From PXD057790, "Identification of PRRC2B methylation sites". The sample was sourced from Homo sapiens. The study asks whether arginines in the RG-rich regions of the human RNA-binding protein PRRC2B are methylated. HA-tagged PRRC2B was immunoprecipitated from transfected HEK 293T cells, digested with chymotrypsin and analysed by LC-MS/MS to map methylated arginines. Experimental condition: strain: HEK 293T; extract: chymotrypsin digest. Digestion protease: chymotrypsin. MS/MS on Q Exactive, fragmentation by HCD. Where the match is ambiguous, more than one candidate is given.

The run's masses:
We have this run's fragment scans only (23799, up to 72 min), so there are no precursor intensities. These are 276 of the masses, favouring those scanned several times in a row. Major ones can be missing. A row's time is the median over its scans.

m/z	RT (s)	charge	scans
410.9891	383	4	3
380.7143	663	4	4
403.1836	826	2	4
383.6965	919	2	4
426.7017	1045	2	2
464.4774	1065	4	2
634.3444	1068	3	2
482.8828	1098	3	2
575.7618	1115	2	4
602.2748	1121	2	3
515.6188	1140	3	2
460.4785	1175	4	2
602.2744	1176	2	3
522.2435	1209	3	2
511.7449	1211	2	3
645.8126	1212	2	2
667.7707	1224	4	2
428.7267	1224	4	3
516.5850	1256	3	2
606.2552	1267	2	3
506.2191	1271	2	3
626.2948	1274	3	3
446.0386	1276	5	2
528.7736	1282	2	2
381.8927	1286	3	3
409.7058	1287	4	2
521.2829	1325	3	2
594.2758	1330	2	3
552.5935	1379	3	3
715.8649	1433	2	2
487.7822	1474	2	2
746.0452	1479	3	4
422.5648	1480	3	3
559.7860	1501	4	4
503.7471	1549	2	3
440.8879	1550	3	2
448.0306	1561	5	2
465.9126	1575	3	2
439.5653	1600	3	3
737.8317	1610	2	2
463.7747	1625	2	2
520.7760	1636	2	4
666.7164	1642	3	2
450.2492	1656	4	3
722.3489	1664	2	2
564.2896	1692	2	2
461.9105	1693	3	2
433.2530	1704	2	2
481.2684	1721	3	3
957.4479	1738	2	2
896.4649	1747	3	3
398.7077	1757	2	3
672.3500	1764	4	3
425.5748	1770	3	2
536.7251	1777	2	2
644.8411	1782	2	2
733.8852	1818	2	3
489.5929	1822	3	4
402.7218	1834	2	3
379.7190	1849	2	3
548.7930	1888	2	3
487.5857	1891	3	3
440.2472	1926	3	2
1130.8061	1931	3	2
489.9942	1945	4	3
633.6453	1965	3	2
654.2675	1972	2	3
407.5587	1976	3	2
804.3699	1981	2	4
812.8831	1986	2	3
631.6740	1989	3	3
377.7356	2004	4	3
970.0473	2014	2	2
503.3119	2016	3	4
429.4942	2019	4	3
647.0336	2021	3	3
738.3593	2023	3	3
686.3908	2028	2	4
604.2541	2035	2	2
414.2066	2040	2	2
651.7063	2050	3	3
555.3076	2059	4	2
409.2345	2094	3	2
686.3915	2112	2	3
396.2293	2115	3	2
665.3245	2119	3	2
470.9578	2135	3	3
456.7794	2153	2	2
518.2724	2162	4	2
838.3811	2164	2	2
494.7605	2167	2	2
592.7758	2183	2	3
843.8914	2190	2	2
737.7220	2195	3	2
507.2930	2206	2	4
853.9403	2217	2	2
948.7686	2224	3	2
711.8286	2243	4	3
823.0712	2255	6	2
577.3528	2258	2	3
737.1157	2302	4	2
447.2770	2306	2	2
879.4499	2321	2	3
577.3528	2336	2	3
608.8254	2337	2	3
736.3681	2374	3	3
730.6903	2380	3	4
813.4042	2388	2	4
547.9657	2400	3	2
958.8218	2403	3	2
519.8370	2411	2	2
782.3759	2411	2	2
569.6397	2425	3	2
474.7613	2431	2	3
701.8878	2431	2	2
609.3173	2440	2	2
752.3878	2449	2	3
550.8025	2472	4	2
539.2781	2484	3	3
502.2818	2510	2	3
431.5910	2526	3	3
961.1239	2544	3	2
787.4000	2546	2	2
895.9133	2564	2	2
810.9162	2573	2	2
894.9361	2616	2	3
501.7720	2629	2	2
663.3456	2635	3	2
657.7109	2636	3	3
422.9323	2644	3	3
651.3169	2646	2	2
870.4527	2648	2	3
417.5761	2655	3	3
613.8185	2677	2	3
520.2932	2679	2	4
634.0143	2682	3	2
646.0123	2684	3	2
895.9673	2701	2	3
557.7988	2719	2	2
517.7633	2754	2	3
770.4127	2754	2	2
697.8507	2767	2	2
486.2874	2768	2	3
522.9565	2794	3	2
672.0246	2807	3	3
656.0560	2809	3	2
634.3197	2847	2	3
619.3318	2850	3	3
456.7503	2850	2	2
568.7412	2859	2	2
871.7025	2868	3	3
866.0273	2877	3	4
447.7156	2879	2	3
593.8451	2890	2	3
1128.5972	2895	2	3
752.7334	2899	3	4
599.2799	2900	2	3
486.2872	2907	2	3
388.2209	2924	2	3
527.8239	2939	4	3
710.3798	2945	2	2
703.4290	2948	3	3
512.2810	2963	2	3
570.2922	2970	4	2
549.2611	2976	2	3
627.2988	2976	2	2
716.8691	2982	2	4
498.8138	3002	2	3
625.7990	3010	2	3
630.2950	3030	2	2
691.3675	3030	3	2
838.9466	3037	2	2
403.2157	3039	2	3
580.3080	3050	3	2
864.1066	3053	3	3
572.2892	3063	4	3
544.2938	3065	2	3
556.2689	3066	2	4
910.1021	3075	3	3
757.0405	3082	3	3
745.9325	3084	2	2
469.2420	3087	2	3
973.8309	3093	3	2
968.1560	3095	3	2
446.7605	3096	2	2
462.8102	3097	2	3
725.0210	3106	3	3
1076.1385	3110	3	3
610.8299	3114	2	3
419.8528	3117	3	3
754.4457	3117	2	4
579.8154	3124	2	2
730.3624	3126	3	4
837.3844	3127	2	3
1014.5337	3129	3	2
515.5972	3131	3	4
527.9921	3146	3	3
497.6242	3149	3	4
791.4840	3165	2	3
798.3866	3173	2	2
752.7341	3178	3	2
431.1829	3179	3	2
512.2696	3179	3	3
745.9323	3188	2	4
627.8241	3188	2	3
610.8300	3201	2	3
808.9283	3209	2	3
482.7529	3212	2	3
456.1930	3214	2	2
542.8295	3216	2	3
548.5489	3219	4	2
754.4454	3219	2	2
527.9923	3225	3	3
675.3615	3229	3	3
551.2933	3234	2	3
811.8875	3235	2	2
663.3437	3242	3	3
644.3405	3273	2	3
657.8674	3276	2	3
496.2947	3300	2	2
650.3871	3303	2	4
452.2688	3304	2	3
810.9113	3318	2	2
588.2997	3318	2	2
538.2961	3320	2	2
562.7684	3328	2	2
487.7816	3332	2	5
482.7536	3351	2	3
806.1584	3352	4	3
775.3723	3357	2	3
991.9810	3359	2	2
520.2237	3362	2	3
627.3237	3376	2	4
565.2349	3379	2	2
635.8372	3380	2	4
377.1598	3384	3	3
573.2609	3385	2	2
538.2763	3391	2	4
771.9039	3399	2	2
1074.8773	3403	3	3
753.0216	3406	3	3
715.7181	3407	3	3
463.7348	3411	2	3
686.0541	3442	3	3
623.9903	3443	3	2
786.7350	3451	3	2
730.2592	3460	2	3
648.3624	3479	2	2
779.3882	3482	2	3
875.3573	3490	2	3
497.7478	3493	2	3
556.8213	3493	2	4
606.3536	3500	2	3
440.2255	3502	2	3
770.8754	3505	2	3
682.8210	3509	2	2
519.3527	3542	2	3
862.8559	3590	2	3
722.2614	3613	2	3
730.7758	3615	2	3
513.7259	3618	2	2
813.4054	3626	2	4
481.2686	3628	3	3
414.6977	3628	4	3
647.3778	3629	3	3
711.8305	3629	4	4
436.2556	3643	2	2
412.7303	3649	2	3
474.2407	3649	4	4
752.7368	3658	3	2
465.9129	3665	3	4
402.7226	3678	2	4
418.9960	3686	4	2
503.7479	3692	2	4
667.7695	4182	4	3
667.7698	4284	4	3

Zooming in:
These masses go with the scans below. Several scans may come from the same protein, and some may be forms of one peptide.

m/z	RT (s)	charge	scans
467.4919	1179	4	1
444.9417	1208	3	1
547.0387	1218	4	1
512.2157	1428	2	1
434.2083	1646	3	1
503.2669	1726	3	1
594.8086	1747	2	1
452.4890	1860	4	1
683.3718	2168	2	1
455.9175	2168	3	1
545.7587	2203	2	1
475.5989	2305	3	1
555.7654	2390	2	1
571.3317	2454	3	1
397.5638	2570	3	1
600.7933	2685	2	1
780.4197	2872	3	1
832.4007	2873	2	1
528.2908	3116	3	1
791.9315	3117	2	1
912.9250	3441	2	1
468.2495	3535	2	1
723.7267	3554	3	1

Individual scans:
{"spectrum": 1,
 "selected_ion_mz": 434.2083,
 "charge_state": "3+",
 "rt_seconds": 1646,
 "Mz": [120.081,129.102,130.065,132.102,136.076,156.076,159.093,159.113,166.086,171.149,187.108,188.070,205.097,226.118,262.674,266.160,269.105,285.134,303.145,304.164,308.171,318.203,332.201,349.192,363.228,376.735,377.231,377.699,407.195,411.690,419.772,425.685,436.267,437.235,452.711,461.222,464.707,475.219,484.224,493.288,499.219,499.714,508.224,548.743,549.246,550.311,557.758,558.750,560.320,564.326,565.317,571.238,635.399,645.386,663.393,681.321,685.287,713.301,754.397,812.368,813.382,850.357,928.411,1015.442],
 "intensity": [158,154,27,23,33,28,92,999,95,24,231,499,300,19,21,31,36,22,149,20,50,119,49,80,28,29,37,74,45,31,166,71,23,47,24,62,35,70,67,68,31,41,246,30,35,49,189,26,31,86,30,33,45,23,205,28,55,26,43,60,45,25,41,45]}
Sequence: SVVSDKNHMHF [near certain]
Peak assignments:
Imm-F	120.081
a2	159.113
y1	166.086
b2	187.108
internal HM	269.105
y2-H2O	285.134
y2	303.145
y6 2+	407.195
y7 2+	464.707
y8-H2O 2+	499.219
y8-NH3 2+	499.714
y8 2+	508.224
y9-NH3 2+	549.246
y9 2+	557.758
y5	685.287
y6	813.382
y7	928.411
y8	1015.442

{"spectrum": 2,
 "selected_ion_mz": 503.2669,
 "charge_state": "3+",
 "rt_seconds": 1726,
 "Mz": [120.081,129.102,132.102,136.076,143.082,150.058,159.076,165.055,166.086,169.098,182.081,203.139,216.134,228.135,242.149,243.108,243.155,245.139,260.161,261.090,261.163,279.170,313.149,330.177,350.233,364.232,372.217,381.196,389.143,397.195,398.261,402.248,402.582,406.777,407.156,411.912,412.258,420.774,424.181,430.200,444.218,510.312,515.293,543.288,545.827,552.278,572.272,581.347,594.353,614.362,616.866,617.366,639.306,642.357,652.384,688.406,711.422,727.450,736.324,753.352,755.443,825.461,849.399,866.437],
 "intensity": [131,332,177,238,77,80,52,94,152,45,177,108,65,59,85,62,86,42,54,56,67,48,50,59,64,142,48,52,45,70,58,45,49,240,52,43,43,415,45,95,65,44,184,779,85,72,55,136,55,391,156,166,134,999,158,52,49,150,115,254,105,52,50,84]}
Sequence: REGSLVINSKNQY [near certain]
Peak assignments:
Imm-Y	136.076
y1	182.081
internal NSK	330.177
y3-NH3	407.156
y3	424.181
b4	430.200
internal NSKN	444.218
a5	515.293
b5	543.288
y4	552.278
a6	614.362
y5	639.306
b6	642.357
a7	727.450
y6-NH3	736.324
y6	753.352
b7	755.443
y7	866.437

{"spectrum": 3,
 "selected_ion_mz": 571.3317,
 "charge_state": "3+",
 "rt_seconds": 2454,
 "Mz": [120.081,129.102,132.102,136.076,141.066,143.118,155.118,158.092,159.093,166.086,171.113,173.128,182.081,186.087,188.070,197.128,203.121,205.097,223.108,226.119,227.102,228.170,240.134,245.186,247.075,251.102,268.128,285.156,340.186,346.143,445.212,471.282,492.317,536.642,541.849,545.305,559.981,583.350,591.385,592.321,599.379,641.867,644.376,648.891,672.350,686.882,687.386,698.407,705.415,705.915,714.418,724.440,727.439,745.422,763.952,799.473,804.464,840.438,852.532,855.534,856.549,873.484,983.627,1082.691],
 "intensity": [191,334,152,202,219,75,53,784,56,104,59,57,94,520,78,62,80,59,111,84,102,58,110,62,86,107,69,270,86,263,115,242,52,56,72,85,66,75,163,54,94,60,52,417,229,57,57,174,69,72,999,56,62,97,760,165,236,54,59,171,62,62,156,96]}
Sequence: NAVMDVVKKQKPELL [near certain]
Peak assignments:
y1	132.102
internal AV-CO	143.118
a2	158.092
internal AV	171.113
b2	186.087
internal PE	227.102
internal VK	228.170
y2	245.186
internal MD	247.075
b3-NH3	268.128
b3	285.156
internal PEL	340.186
internal VMD	346.143
internal VMDV	445.212
y4	471.282
y8 2+	492.317
y9 2+	541.849
y10 2+	591.385
y5	599.379
y12-H2O 2+	705.415
y12-H2O 2+ iso1	705.915
y12 2+	714.418
y6	727.439
y13 2+	763.952
y14 2+	799.473
y7	855.534
y8	983.627
y9	1082.691

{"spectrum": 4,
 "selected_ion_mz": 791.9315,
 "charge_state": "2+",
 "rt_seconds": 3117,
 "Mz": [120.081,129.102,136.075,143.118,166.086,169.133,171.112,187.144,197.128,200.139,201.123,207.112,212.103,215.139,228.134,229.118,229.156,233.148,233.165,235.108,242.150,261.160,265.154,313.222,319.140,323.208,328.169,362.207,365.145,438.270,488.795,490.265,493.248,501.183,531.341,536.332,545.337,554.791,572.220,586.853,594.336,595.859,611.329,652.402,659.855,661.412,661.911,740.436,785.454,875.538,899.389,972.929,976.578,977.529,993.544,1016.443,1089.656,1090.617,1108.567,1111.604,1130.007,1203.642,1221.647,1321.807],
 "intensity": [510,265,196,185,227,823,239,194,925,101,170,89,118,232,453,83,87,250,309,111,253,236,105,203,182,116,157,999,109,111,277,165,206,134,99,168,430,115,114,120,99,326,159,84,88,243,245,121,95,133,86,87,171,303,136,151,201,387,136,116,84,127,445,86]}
Sequence: IDKKYETVIMPVF [near certain]
Peak assignments:
Imm-F	120.081
Imm-Y	136.075
y1	166.086
a2	201.123
b2	229.118
y2	265.154
internal MPV	328.169
y3	362.207
y4	493.248
b10 2+	611.329
b11 2+	659.855
b8	977.529
b9	1090.617
b10-H2O	1203.642
b10	1221.647

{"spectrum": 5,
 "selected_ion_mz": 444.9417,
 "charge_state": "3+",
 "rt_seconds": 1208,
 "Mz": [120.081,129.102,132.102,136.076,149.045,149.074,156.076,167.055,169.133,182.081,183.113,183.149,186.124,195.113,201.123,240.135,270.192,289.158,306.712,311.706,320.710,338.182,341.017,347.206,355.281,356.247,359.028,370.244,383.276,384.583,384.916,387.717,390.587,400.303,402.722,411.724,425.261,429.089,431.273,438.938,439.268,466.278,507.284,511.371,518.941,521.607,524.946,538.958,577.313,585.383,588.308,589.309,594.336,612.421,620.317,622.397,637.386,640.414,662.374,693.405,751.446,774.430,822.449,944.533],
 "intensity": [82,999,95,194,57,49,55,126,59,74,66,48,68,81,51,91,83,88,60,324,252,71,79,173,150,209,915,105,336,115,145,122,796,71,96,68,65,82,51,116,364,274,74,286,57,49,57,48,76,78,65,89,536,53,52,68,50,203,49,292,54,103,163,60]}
Sequence: RIIKEVQKRY [near certain]
Peak assignments:
Imm-Y	136.076
y1	182.081
b2	270.192
y4-NH3 2+	289.158
b5-H2O 2+	311.706
b5 2+	320.710
y2	338.182
y5 2+	347.206
a3	355.281
b6 2+	370.244
b3	383.276
y6-H2O 2+	402.722
y6 2+	411.724
prec-H2O 3+	438.938
prec-NH3 3+	439.268
y3	466.278
b4	511.371
y4-NH3	577.313
y4	594.336
a5	612.421
b5-H2O	622.397
b5	640.414
y5	693.405
y6	822.449

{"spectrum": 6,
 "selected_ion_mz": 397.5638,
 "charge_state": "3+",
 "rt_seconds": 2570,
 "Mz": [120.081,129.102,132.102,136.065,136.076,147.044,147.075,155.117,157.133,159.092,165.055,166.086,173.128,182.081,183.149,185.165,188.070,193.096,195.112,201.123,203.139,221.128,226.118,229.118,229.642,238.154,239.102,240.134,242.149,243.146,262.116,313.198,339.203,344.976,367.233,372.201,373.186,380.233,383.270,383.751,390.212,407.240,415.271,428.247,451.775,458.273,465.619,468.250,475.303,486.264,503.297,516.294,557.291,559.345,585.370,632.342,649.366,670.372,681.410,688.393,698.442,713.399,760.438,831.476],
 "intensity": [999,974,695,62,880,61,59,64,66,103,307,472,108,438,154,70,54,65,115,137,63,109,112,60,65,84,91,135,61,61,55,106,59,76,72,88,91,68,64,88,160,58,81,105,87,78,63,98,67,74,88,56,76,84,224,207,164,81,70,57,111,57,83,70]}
Sequence: KNFIEKVEAL [near certain]
Peak assignments:
Imm-F	120.081
y1	132.102
y2	203.139
b2-NH3	226.118
b2	243.146
b3-H2O	372.201
b3-NH3	373.186
b3	390.212
a4	475.303
b4-NH3	486.264
b4	503.297
y5	559.345
b5	632.342
y6-H2O	670.372
y6	688.393
b6	760.438

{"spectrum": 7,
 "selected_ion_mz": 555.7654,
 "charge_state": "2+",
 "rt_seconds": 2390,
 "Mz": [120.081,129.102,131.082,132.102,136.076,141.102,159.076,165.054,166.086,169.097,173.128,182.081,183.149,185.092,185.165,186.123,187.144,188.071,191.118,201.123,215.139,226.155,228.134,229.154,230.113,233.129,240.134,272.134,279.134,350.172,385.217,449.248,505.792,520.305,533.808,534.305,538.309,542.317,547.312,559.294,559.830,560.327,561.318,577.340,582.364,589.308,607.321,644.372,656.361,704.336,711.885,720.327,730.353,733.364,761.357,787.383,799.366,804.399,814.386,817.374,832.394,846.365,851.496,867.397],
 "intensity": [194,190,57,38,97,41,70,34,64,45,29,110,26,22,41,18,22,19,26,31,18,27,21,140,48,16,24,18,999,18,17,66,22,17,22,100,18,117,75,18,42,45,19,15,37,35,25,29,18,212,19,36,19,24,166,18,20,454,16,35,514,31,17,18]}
Sequence: RDLGFN[+0.9840]GAPY [near certain]
Peak assignments:
Imm-F	120.081
Imm-Y	136.076
internal AP-CO	141.102
internal AP	169.097
y1	182.081
b2	272.134
y2	279.134
y3	350.172
b3	385.217
b5	589.308
b6	704.336
a7	733.364
b7	761.357
a8	804.399
b8-H2O	814.386
b8	832.394

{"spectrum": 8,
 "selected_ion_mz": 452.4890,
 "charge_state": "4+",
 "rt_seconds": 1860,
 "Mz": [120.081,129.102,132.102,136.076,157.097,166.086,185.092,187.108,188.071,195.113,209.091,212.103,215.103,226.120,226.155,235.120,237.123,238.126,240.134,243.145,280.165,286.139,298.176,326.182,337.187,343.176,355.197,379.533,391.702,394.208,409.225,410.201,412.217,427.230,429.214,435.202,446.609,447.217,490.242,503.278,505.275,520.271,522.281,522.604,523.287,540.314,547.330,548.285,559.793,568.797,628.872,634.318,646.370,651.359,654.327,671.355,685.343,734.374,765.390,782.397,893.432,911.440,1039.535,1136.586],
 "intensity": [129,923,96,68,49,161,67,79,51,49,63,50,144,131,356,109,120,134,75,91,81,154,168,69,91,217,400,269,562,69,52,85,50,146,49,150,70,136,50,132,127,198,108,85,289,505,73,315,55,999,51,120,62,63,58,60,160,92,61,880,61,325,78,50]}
Sequence: KNPSLMPKEPHIREM [near certain]
Peak assignments:
internal PS-CO	157.097
internal PS	185.092
internal NP	212.103
b2-NH3	226.120
internal PK	226.155
internal PH	235.120
b2	243.145
internal PSL-H2O	280.165
internal PSL	298.176
internal PKE-H2O	337.187
y5 2+	343.176
internal PKE	355.197
y9 3+	379.533
y6 2+	391.702
b4-NH3	410.201
internal NPSL	412.217
b4	427.230
internal PSLM	429.214
y3	435.202
y7-H2O 2+	447.217
y8 2+	520.271
b5-NH3	523.287
b5	540.314
y4	548.285
y9-H2O 2+	559.793
y9 2+	568.797
y10 2+	634.318
b6-NH3	654.327
b6	671.355
y5	685.343
y12 2+	734.374
y6	782.397
y7-H2O	893.432
y7	911.440
y8	1039.535
y9	1136.586

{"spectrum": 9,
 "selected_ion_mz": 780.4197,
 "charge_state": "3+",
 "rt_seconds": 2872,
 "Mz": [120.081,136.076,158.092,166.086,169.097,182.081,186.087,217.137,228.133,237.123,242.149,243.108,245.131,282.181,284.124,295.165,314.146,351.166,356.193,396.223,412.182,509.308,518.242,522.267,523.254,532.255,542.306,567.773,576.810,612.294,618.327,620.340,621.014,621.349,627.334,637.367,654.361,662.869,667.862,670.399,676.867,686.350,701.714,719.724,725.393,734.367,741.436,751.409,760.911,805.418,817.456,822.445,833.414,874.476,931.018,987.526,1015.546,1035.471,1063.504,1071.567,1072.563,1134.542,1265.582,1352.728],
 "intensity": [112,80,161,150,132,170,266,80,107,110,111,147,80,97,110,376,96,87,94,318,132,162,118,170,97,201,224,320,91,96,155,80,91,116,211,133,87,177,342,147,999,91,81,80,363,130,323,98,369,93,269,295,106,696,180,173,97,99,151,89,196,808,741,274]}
Sequence: RASNIKAPGEQTVPALNLQNAF [near certain]
Peak assignments:
Imm-F	120.081
b3 2+	158.092
y1	166.086
internal AP	169.097
internal NA	186.087
internal NI	228.133
y2	237.123
internal LQ	242.149
internal QN	243.108
internal PAL	282.181
internal PGE	284.124
internal QNA	314.146
y3	351.166
internal NLQ	356.193
internal PALN	396.223
internal PGEQ	412.182
internal PALNL	509.308
b5	542.306
b11 2+	576.810
b12-H2O 2+	618.327
b12 2+	627.334
internal PALNLQ	637.367
b13-H2O 2+	667.862
b6	670.399
b13 2+	676.867
b14 2+	725.393
b7	741.436
b15 2+	760.911
b16 2+	817.456
b17 2+	874.476
b18 2+	931.018
y9	987.526
b13	1352.728

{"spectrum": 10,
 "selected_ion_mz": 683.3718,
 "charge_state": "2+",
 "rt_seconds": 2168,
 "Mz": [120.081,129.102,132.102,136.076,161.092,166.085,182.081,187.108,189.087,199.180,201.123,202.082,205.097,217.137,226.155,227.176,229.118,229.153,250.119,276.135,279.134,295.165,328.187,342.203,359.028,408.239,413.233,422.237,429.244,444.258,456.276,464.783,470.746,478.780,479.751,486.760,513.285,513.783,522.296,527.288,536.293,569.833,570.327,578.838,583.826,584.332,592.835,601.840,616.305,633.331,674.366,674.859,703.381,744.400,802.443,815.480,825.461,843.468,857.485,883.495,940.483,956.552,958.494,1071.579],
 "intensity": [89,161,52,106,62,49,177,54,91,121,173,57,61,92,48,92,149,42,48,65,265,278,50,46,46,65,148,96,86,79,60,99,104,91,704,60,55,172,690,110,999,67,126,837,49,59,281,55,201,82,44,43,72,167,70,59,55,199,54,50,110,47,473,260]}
Sequence: TSVRGDKVDILY [near certain]
Peak assignments:
Imm-Y	136.076
a2	161.092
y1	182.081
internal SV	187.108
b2	189.087
internal IL-CO	199.180
internal DI-CO	201.123
internal IL	227.176
internal DI	229.118
y2	295.165
internal VDI	328.187
internal DIL	342.203
b8-H2O 2+	413.233
b8 2+	422.237
b4	444.258
b9-H2O 2+	470.746
b9 2+	479.751
b10-H2O 2+	527.288
b10 2+	536.293
b11-H2O 2+	583.826
b11-H2O 2+ iso1	584.332
b11 2+	592.835
b6	616.305
prec-H2O 2+	674.366
prec-NH3 2+	674.859
b7	744.400
b8-H2O	825.461
b8	843.468
b9-H2O	940.483
b9	958.494
b10	1071.579

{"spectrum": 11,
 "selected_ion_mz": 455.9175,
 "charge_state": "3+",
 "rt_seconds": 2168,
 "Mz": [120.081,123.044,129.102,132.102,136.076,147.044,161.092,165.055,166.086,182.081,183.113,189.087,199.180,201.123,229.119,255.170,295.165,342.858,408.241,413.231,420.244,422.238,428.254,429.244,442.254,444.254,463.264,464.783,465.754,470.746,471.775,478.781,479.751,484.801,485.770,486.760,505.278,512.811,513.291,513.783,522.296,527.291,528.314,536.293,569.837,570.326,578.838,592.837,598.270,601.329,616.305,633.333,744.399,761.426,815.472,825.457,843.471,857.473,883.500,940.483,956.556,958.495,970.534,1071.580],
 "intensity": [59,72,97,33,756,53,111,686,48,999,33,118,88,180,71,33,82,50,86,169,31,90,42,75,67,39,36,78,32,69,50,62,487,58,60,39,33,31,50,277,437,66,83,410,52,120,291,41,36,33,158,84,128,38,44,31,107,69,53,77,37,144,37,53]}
The same neutral mass as scan 10, at another charge and at about the same time. Recurring here: that scan's b8 2+, b9, b9 2+, b10, b10 2+, b11 2+, y1 and y2.
Sequence: TSVRGDKVDILY [near certain]
Peak assignments:
Imm-Y	136.076
a2	161.092
y1	182.081
b2	189.087
internal DI-CO	201.123
internal DI	229.119
y2	295.165
b8-H2O 2+	413.231
b8 2+	422.238
b4	444.254
b9-H2O 2+	470.746
b9 2+	479.751
b10-H2O 2+	527.291
b10 2+	536.293
b11 2+	592.837
b6	616.305
b7	744.399
a8	815.472
b8-H2O	825.457
b8	843.471
b9-H2O	940.483
b9	958.495
b10	1071.580

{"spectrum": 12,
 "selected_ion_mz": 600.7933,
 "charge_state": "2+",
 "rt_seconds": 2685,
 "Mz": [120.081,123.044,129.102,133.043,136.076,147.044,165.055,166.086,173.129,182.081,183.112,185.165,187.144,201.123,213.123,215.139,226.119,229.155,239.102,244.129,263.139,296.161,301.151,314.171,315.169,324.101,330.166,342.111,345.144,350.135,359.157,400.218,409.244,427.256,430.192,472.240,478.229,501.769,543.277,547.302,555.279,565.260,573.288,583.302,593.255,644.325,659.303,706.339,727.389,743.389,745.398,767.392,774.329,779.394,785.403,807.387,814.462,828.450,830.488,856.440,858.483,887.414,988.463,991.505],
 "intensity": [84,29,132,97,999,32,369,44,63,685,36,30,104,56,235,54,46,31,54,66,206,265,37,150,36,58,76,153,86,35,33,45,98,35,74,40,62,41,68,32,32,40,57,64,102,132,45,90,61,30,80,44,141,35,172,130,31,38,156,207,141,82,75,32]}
Sequence: [+42.0106]-AVTLDKDAYY [near certain]
Peak assignments:
Imm-Y	136.076
internal VT-CO	173.129
y1	182.081
internal VT-H2O	183.112
internal TL-CO	187.144
internal VT	201.123
b2	213.123
internal TL	215.139
internal DK	244.129
b3-H2O	296.161
b3	314.171
internal KDA	315.169
internal TLD	330.166
y2	345.144
internal DAY	350.135
internal DKD	359.157
b4-H2O	409.244
b4	427.256
internal DKDA	430.192
internal LDKD	472.240
internal KDAY	478.229
y5	659.303
b7-H2O	767.392
y6	774.329
b7	785.403
a8	828.450
b8	856.440
y7	887.414
y8	988.463

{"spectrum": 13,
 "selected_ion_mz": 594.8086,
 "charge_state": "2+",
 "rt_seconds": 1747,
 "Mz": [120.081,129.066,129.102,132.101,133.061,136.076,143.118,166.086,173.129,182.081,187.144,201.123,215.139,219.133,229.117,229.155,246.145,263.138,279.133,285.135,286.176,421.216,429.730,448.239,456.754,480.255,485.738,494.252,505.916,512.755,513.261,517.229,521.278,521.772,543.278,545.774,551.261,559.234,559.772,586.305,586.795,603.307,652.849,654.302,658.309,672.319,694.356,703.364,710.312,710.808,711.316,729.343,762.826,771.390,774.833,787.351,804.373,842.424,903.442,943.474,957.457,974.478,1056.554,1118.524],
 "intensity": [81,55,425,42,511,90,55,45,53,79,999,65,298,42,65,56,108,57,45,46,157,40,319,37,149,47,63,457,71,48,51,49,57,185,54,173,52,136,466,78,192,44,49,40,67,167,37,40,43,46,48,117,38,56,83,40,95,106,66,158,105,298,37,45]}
Sequence: TIAVKEDGELN [near certain]
Peak assignments:
y1	133.061
a2	187.144
b2	215.139
y2-NH3	229.117
y2	246.145
b3	286.176
y7-NH3	787.351
y7	804.373
y8	903.442
b9	943.474
y9-NH3	957.457
y9	974.478
b10	1056.554

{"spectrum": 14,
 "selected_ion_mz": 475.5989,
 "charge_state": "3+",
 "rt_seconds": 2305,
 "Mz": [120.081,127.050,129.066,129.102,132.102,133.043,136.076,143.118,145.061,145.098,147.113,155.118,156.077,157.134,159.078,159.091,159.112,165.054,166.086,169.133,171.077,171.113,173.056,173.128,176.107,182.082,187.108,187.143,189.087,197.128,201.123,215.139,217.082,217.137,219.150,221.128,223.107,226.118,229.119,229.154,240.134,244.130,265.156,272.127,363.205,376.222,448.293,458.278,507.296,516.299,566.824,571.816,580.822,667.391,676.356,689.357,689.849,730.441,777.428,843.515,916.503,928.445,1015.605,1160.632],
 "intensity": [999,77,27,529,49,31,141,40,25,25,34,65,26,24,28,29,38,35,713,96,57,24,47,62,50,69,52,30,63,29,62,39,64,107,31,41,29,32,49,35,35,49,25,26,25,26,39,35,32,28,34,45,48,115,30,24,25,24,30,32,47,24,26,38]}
Sequence: LMKKAASITSEVF [likely]
Peak assignments:
Imm-F	120.081
internal AS	159.078
y1	166.086
internal TS-H2O	171.077
internal SI-CO	173.128
internal IT-CO	187.143
internal TS	189.087
internal IT-H2O	197.128
internal SI	201.123
internal IT	215.139
internal SE	217.082
a2	217.137
internal EV	229.119
y2	265.156
b10-H2O 2+	507.296
b10 2+	516.299
b11-H2O 2+	571.816
b11 2+	580.822
b7	730.441
b8	843.515
b11	1160.632

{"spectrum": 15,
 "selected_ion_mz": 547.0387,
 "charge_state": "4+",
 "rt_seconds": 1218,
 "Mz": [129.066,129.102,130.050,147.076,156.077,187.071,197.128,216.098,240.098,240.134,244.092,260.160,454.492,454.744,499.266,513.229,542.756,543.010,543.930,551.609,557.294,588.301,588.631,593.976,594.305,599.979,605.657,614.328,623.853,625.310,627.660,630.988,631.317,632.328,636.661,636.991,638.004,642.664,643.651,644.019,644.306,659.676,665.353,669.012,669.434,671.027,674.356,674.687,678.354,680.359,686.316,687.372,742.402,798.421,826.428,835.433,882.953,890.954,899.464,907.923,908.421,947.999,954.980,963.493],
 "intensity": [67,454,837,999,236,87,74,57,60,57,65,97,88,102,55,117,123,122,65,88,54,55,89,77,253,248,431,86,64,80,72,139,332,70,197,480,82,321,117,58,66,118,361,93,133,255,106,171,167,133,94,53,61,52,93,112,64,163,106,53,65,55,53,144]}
Sequence: NEEAKRRLTEQKGEQQIQ [very likely]
Peak assignments:
y1-H2O	129.066
y1-NH3	130.050
y1	147.076
a2	216.098
b2	244.092
y2	260.160
b14 3+	557.294
b15 3+	599.979
b10 2+	614.328
b16 3+	642.664
b11 2+	678.354
b17 3+	680.359
b12 2+	742.402
b14-H2O 2+	826.428
b14 2+	835.433
b15-NH3 2+	890.954
b15 2+	899.464
b16-NH3 2+	954.980
b16 2+	963.493

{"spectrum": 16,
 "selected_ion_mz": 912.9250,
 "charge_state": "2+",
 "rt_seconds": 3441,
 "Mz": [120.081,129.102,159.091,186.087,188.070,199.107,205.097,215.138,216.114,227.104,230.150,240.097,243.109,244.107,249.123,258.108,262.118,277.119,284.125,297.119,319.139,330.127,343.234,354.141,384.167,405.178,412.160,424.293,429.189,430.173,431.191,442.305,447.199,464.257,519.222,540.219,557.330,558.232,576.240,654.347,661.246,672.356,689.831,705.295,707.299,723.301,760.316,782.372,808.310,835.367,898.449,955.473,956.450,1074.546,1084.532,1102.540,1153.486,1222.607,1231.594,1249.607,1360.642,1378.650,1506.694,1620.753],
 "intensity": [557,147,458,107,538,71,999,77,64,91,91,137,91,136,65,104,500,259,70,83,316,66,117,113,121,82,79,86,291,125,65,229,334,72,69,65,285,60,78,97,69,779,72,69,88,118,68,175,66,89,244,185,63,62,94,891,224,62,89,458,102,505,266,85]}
Sequence: KTIVDDPEGFFEQGGW [near certain]
Peak assignments:
Imm-F	120.081
Imm-W	159.091
internal QG	186.087
internal PE-CO	199.107
y1	205.097
internal TI	215.138
internal PE	227.104
b2	230.150
internal EQ-H2O	240.097
internal QGG	243.109
y2-H2O	244.107
internal FE-CO	249.123
internal EQ	258.108
y2	262.118
internal FE	277.119
internal PEG	284.125
y3	319.139
internal VDD	330.127
b3	343.234
internal FEQ	405.178
b4-H2O	424.293
y4-H2O	429.189
y4-NH3	430.173
internal PEGF	431.191
b4	442.305
y4	447.199
b5	557.330
y5-H2O	558.232
y5	576.240
b6-H2O	654.347
b6	672.356
b12 2+	689.831
y6-H2O	705.295
internal PEGFFE	707.299
y6	723.301
b14 2+	782.372
b8	898.449
b9	955.473
a10	1074.546
b10-H2O	1084.532
b10	1102.540
y10	1153.486
b11-H2O	1231.594
b11	1249.607
b12-H2O	1360.642
b12	1378.650
b13	1506.694
b15	1620.753

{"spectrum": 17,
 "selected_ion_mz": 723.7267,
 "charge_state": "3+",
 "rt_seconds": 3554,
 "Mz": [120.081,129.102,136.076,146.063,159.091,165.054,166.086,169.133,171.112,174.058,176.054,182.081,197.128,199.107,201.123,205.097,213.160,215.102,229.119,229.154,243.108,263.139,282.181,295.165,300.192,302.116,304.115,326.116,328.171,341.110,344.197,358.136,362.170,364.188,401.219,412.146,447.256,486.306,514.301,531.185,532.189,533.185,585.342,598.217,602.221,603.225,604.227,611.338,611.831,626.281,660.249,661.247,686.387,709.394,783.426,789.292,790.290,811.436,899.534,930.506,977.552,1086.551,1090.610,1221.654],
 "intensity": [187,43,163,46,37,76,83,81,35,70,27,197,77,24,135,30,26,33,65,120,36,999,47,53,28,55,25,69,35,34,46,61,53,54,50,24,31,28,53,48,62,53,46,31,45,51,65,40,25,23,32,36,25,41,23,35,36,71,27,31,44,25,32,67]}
Compared with scan 4, this peptide measures about 586.31 Da heavier. Shared peaks include scan 4's b2, b9, b10, b10 2+ and y1.
Sequence: IDKKYETVIMPVFGIATPF [very likely]
Peak assignments:
Imm-F	120.081
Imm-Y	136.076
y1	166.086
internal PV-CO	169.133
internal GI	171.112
internal PV	197.128
internal TP	199.107
a2	201.123
internal FG	205.097
internal VI	213.160
b2	229.119
y2	263.139
internal MPV	328.171
internal VIM	344.197
y3	364.188
internal PVFG	401.219
internal PVFGI	514.301
internal PVFGIA	585.342
b10 2+	611.338
b12 2+	709.394
b14 2+	811.436
y9-H2O	930.506
b9	1090.610
b10	1221.654

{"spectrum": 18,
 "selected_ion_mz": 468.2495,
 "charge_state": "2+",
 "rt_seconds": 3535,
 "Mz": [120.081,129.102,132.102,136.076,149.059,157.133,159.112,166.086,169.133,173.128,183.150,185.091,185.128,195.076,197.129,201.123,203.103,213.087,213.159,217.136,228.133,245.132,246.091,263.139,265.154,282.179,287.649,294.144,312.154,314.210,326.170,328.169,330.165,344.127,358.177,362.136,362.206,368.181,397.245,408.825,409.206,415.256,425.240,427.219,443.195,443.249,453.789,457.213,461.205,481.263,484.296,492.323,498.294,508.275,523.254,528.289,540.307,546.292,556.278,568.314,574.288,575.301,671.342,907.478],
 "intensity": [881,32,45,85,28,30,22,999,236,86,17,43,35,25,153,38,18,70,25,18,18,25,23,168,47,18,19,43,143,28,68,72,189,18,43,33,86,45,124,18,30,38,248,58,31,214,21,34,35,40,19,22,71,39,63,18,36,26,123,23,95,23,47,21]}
Relative to scan 4, this peptide measures about 647.36 Da lighter. The peaks in common include that scan's y1, y2 and y3. Moved by the same mass: scan 4's b8 to 330.165 (b3 here), b9 to 443.249 (b4 here), b10 to 574.288 (b5 here).
Sequence: ETVIMPVF [very likely]
Peak assignments:
Imm-F	120.081
y1	166.086
internal PV-CO	169.133
internal TV-CO	173.128
internal PV	197.129
internal TV	201.123
a2	203.103
b2-H2O	213.087
internal VI	213.159
internal IM-CO	217.136
internal IM	245.132
y2	265.154
b3-H2O	312.154
internal TVI	314.210
internal MPV	328.169
b3	330.165
y3	362.206
a4	415.256
b4-H2O	425.240
b4	443.249
a5	546.292
b5-H2O	556.278
b5	574.288
b6	671.342

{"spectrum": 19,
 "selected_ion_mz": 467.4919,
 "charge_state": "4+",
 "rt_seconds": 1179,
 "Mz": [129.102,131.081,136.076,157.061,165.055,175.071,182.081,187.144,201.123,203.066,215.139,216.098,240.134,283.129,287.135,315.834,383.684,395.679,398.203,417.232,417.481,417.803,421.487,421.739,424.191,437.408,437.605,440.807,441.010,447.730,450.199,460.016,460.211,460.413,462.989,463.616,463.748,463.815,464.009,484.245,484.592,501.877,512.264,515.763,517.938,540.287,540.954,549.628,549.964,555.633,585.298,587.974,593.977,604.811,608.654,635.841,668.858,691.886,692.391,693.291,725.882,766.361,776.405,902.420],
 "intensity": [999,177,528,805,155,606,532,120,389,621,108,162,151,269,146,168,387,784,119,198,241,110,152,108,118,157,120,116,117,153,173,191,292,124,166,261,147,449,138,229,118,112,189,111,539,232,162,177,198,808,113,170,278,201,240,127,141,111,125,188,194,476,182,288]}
Sequence: SDLTNKEGKKPEEKTY [near certain]
Peak assignments:
Imm-Y	136.076
a2	175.071
y1	182.081
b2	203.066
y2	283.129
y6 2+	383.684
y7 2+	447.730
prec-H2O 4+	462.989
y13 3+	517.938
y9 2+	540.287
y14 3+	555.633
y15 3+	593.977
y10 2+	604.811
y11 2+	668.858
y12 2+	725.882
y6	766.361
y13 2+	776.405

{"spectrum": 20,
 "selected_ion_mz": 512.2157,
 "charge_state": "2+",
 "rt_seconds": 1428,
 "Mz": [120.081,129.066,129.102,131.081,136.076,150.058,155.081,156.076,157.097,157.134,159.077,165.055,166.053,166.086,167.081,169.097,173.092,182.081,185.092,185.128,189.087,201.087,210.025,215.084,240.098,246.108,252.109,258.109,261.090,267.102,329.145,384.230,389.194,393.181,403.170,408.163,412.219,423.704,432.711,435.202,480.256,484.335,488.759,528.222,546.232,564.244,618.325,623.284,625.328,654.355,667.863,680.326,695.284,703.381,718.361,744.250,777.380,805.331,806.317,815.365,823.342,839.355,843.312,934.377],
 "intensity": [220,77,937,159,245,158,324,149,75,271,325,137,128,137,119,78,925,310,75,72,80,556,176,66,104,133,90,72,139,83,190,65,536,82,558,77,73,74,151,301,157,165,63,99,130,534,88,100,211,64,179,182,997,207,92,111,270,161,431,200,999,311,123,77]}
Sequence: AEQMEREM [near certain]
Peak assignments:
y1	150.058
a2	173.092
b2	201.087
internal EQ-H2O	240.098
internal EQ	258.109
y2-H2O	261.090
b3	329.145
y6-H2O 2+	403.170
y3	435.202
y4-H2O	546.232
y4	564.244
y5	695.284
y6-H2O	805.331
y6-NH3	806.317
y6	823.342
y7-H2O	934.377

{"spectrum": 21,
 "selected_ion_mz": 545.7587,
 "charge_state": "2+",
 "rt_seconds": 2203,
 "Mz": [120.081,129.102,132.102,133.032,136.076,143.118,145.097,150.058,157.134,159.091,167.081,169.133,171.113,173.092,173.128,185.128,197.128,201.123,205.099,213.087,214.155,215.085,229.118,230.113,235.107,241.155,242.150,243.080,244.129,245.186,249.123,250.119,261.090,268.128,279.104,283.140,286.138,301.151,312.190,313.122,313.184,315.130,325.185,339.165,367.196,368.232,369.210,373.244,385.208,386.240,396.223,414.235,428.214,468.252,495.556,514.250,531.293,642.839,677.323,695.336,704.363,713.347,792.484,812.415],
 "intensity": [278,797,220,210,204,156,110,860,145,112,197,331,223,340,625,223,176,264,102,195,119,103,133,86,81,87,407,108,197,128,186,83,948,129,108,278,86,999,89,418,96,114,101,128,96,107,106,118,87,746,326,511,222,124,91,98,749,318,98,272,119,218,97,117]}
Sequence: LAGADPSTVEM [near certain]
Peak assignments:
y1	150.058
a2	157.134
b2	185.128
a3	214.155
b3	242.150
y2-H2O	261.090
internal PST-H2O	268.128
y2	279.104
internal PST	286.138
b4	313.184
internal AGAD	315.130
internal PSTV	385.208
b5	428.214
internal PSTVE	514.250
b8-H2O	695.336
b8	713.347
b9	812.415

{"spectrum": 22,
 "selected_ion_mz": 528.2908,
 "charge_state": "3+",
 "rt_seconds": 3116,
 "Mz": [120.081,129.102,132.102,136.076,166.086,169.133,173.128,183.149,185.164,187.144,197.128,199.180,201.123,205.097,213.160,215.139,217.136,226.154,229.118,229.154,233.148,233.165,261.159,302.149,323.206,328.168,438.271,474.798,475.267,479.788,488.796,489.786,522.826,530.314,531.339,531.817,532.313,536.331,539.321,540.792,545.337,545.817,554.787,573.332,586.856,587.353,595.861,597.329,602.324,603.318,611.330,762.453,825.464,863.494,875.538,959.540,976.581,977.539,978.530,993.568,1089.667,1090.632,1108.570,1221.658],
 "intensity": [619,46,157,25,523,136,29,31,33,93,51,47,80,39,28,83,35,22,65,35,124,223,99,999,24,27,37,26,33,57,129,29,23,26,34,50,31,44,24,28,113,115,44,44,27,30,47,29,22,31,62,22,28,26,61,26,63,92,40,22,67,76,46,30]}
The same neutral mass as scan 4, in a different charge state and at about the same time. Shared peaks include scan 4's b2, b8, b9, b10, b10 2+ and y1.
Sequence: IDKKYETVIMPVF [very likely]
Peak assignments:
Imm-F	120.081
Imm-Y	136.076
y1	166.086
a2	201.123
b2	229.118
internal MPV	328.168
b9 2+	545.817
b10-H2O 2+	602.324
b10 2+	611.330
b8	977.539
b9	1090.632
b10	1221.658

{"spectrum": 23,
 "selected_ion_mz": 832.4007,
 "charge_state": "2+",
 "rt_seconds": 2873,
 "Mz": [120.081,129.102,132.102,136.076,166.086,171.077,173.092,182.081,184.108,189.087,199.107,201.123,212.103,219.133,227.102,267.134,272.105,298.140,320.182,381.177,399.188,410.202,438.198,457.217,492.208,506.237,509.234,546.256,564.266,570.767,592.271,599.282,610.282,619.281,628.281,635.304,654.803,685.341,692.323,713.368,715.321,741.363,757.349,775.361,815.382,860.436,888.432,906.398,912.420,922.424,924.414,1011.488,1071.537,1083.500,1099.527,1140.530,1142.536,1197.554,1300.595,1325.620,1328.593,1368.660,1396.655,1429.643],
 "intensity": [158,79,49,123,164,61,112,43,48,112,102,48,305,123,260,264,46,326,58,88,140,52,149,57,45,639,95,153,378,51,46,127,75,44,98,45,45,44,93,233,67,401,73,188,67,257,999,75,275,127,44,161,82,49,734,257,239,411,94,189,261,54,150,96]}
Sequence: GRNEGNIFPNPEATF isolated at M+1 [near certain]
Peak assignments:
Imm-F	120.081
y1	166.086
y2	267.134
internal PEA	298.140
internal PEAT	399.188
internal PNPE	438.198
b4	457.217
internal PNPEA	509.234
y5-H2O	546.256
y5	564.266
internal PNPEAT	610.282
b6	628.281
b12-NH3 2+	654.803
a7	713.368
b7	741.363
y7-H2O	757.349
y7	775.361
a8	860.436
b8	888.432
y8	922.424
a10	1071.537
b10	1099.527
b12	1325.620
a13	1368.660
b13	1396.655

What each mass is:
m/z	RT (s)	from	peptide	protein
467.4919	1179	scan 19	SDLTNKEGKKPEEKTY	SUPT16H
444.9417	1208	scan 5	RIIKEVQKRY	SUPT16H
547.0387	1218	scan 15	NEEAKRRLTEQKGEQQIQ	SUPT16H
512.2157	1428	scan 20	AEQMEREM	SUPT16H
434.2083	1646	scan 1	SVVSDKNHMHF	SUPT16H
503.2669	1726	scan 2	REGSLVINSKNQY	SUPT16H
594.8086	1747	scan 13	TIAVKEDGELN	SUPT16H
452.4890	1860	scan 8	KNPSLMPKEPHIREM	SUPT16H
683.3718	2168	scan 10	TSVRGDKVDILY	SUPT16H
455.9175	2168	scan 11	TSVRGDKVDILY	SUPT16H
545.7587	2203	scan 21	LAGADPSTVEM	SUPT16H
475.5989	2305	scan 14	LMKKAASITSEVF (uncertain)	SUPT16H, if the peptide is right
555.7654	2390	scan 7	RDLGFN[+0.9840]GAPY	SUPT16H
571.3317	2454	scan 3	NAVMDVVKKQKPELL	SUPT16H
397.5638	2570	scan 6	KNFIEKVEAL	SUPT16H
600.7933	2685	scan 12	[+42.0106]-AVTLDKDAYY	SUPT16H
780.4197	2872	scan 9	RASNIKAPGEQTVPALNLQNAF	SUPT16H
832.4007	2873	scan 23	GRNEGNIFPNPEATF isolated at M+1	SUPT16H
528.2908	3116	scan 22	IDKKYETVIMPVF	SUPT16H
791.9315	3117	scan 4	IDKKYETVIMPVF	SUPT16H
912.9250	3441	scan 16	KTIVDDPEGFFEQGGW	SUPT16H
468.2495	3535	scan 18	ETVIMPVF	SUPT16H
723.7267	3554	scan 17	IDKKYETVIMPVFGIATPF	SUPT16H

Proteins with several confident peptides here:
- Scans 1, 2, 3, 4, 5, 6, 7, 8, 9, 10, 11, 12, 13, 15, 16, 17, 18, 19, 20, 21, 22 and 23: 20 peptides of FACT complex subunit SPT16 (SUPT16H, Q9Y5B9). These scans cover residues 2-11, 171-181, 231-241, 258-268, 327-341, 357-369, 384-399, 486-503, 513-527, 531-549, 580-594, 601-632, 690-701, 765-772, 781-790, 802-811 and 907-922 of its 1047 residues. Scan 14 may belong here too.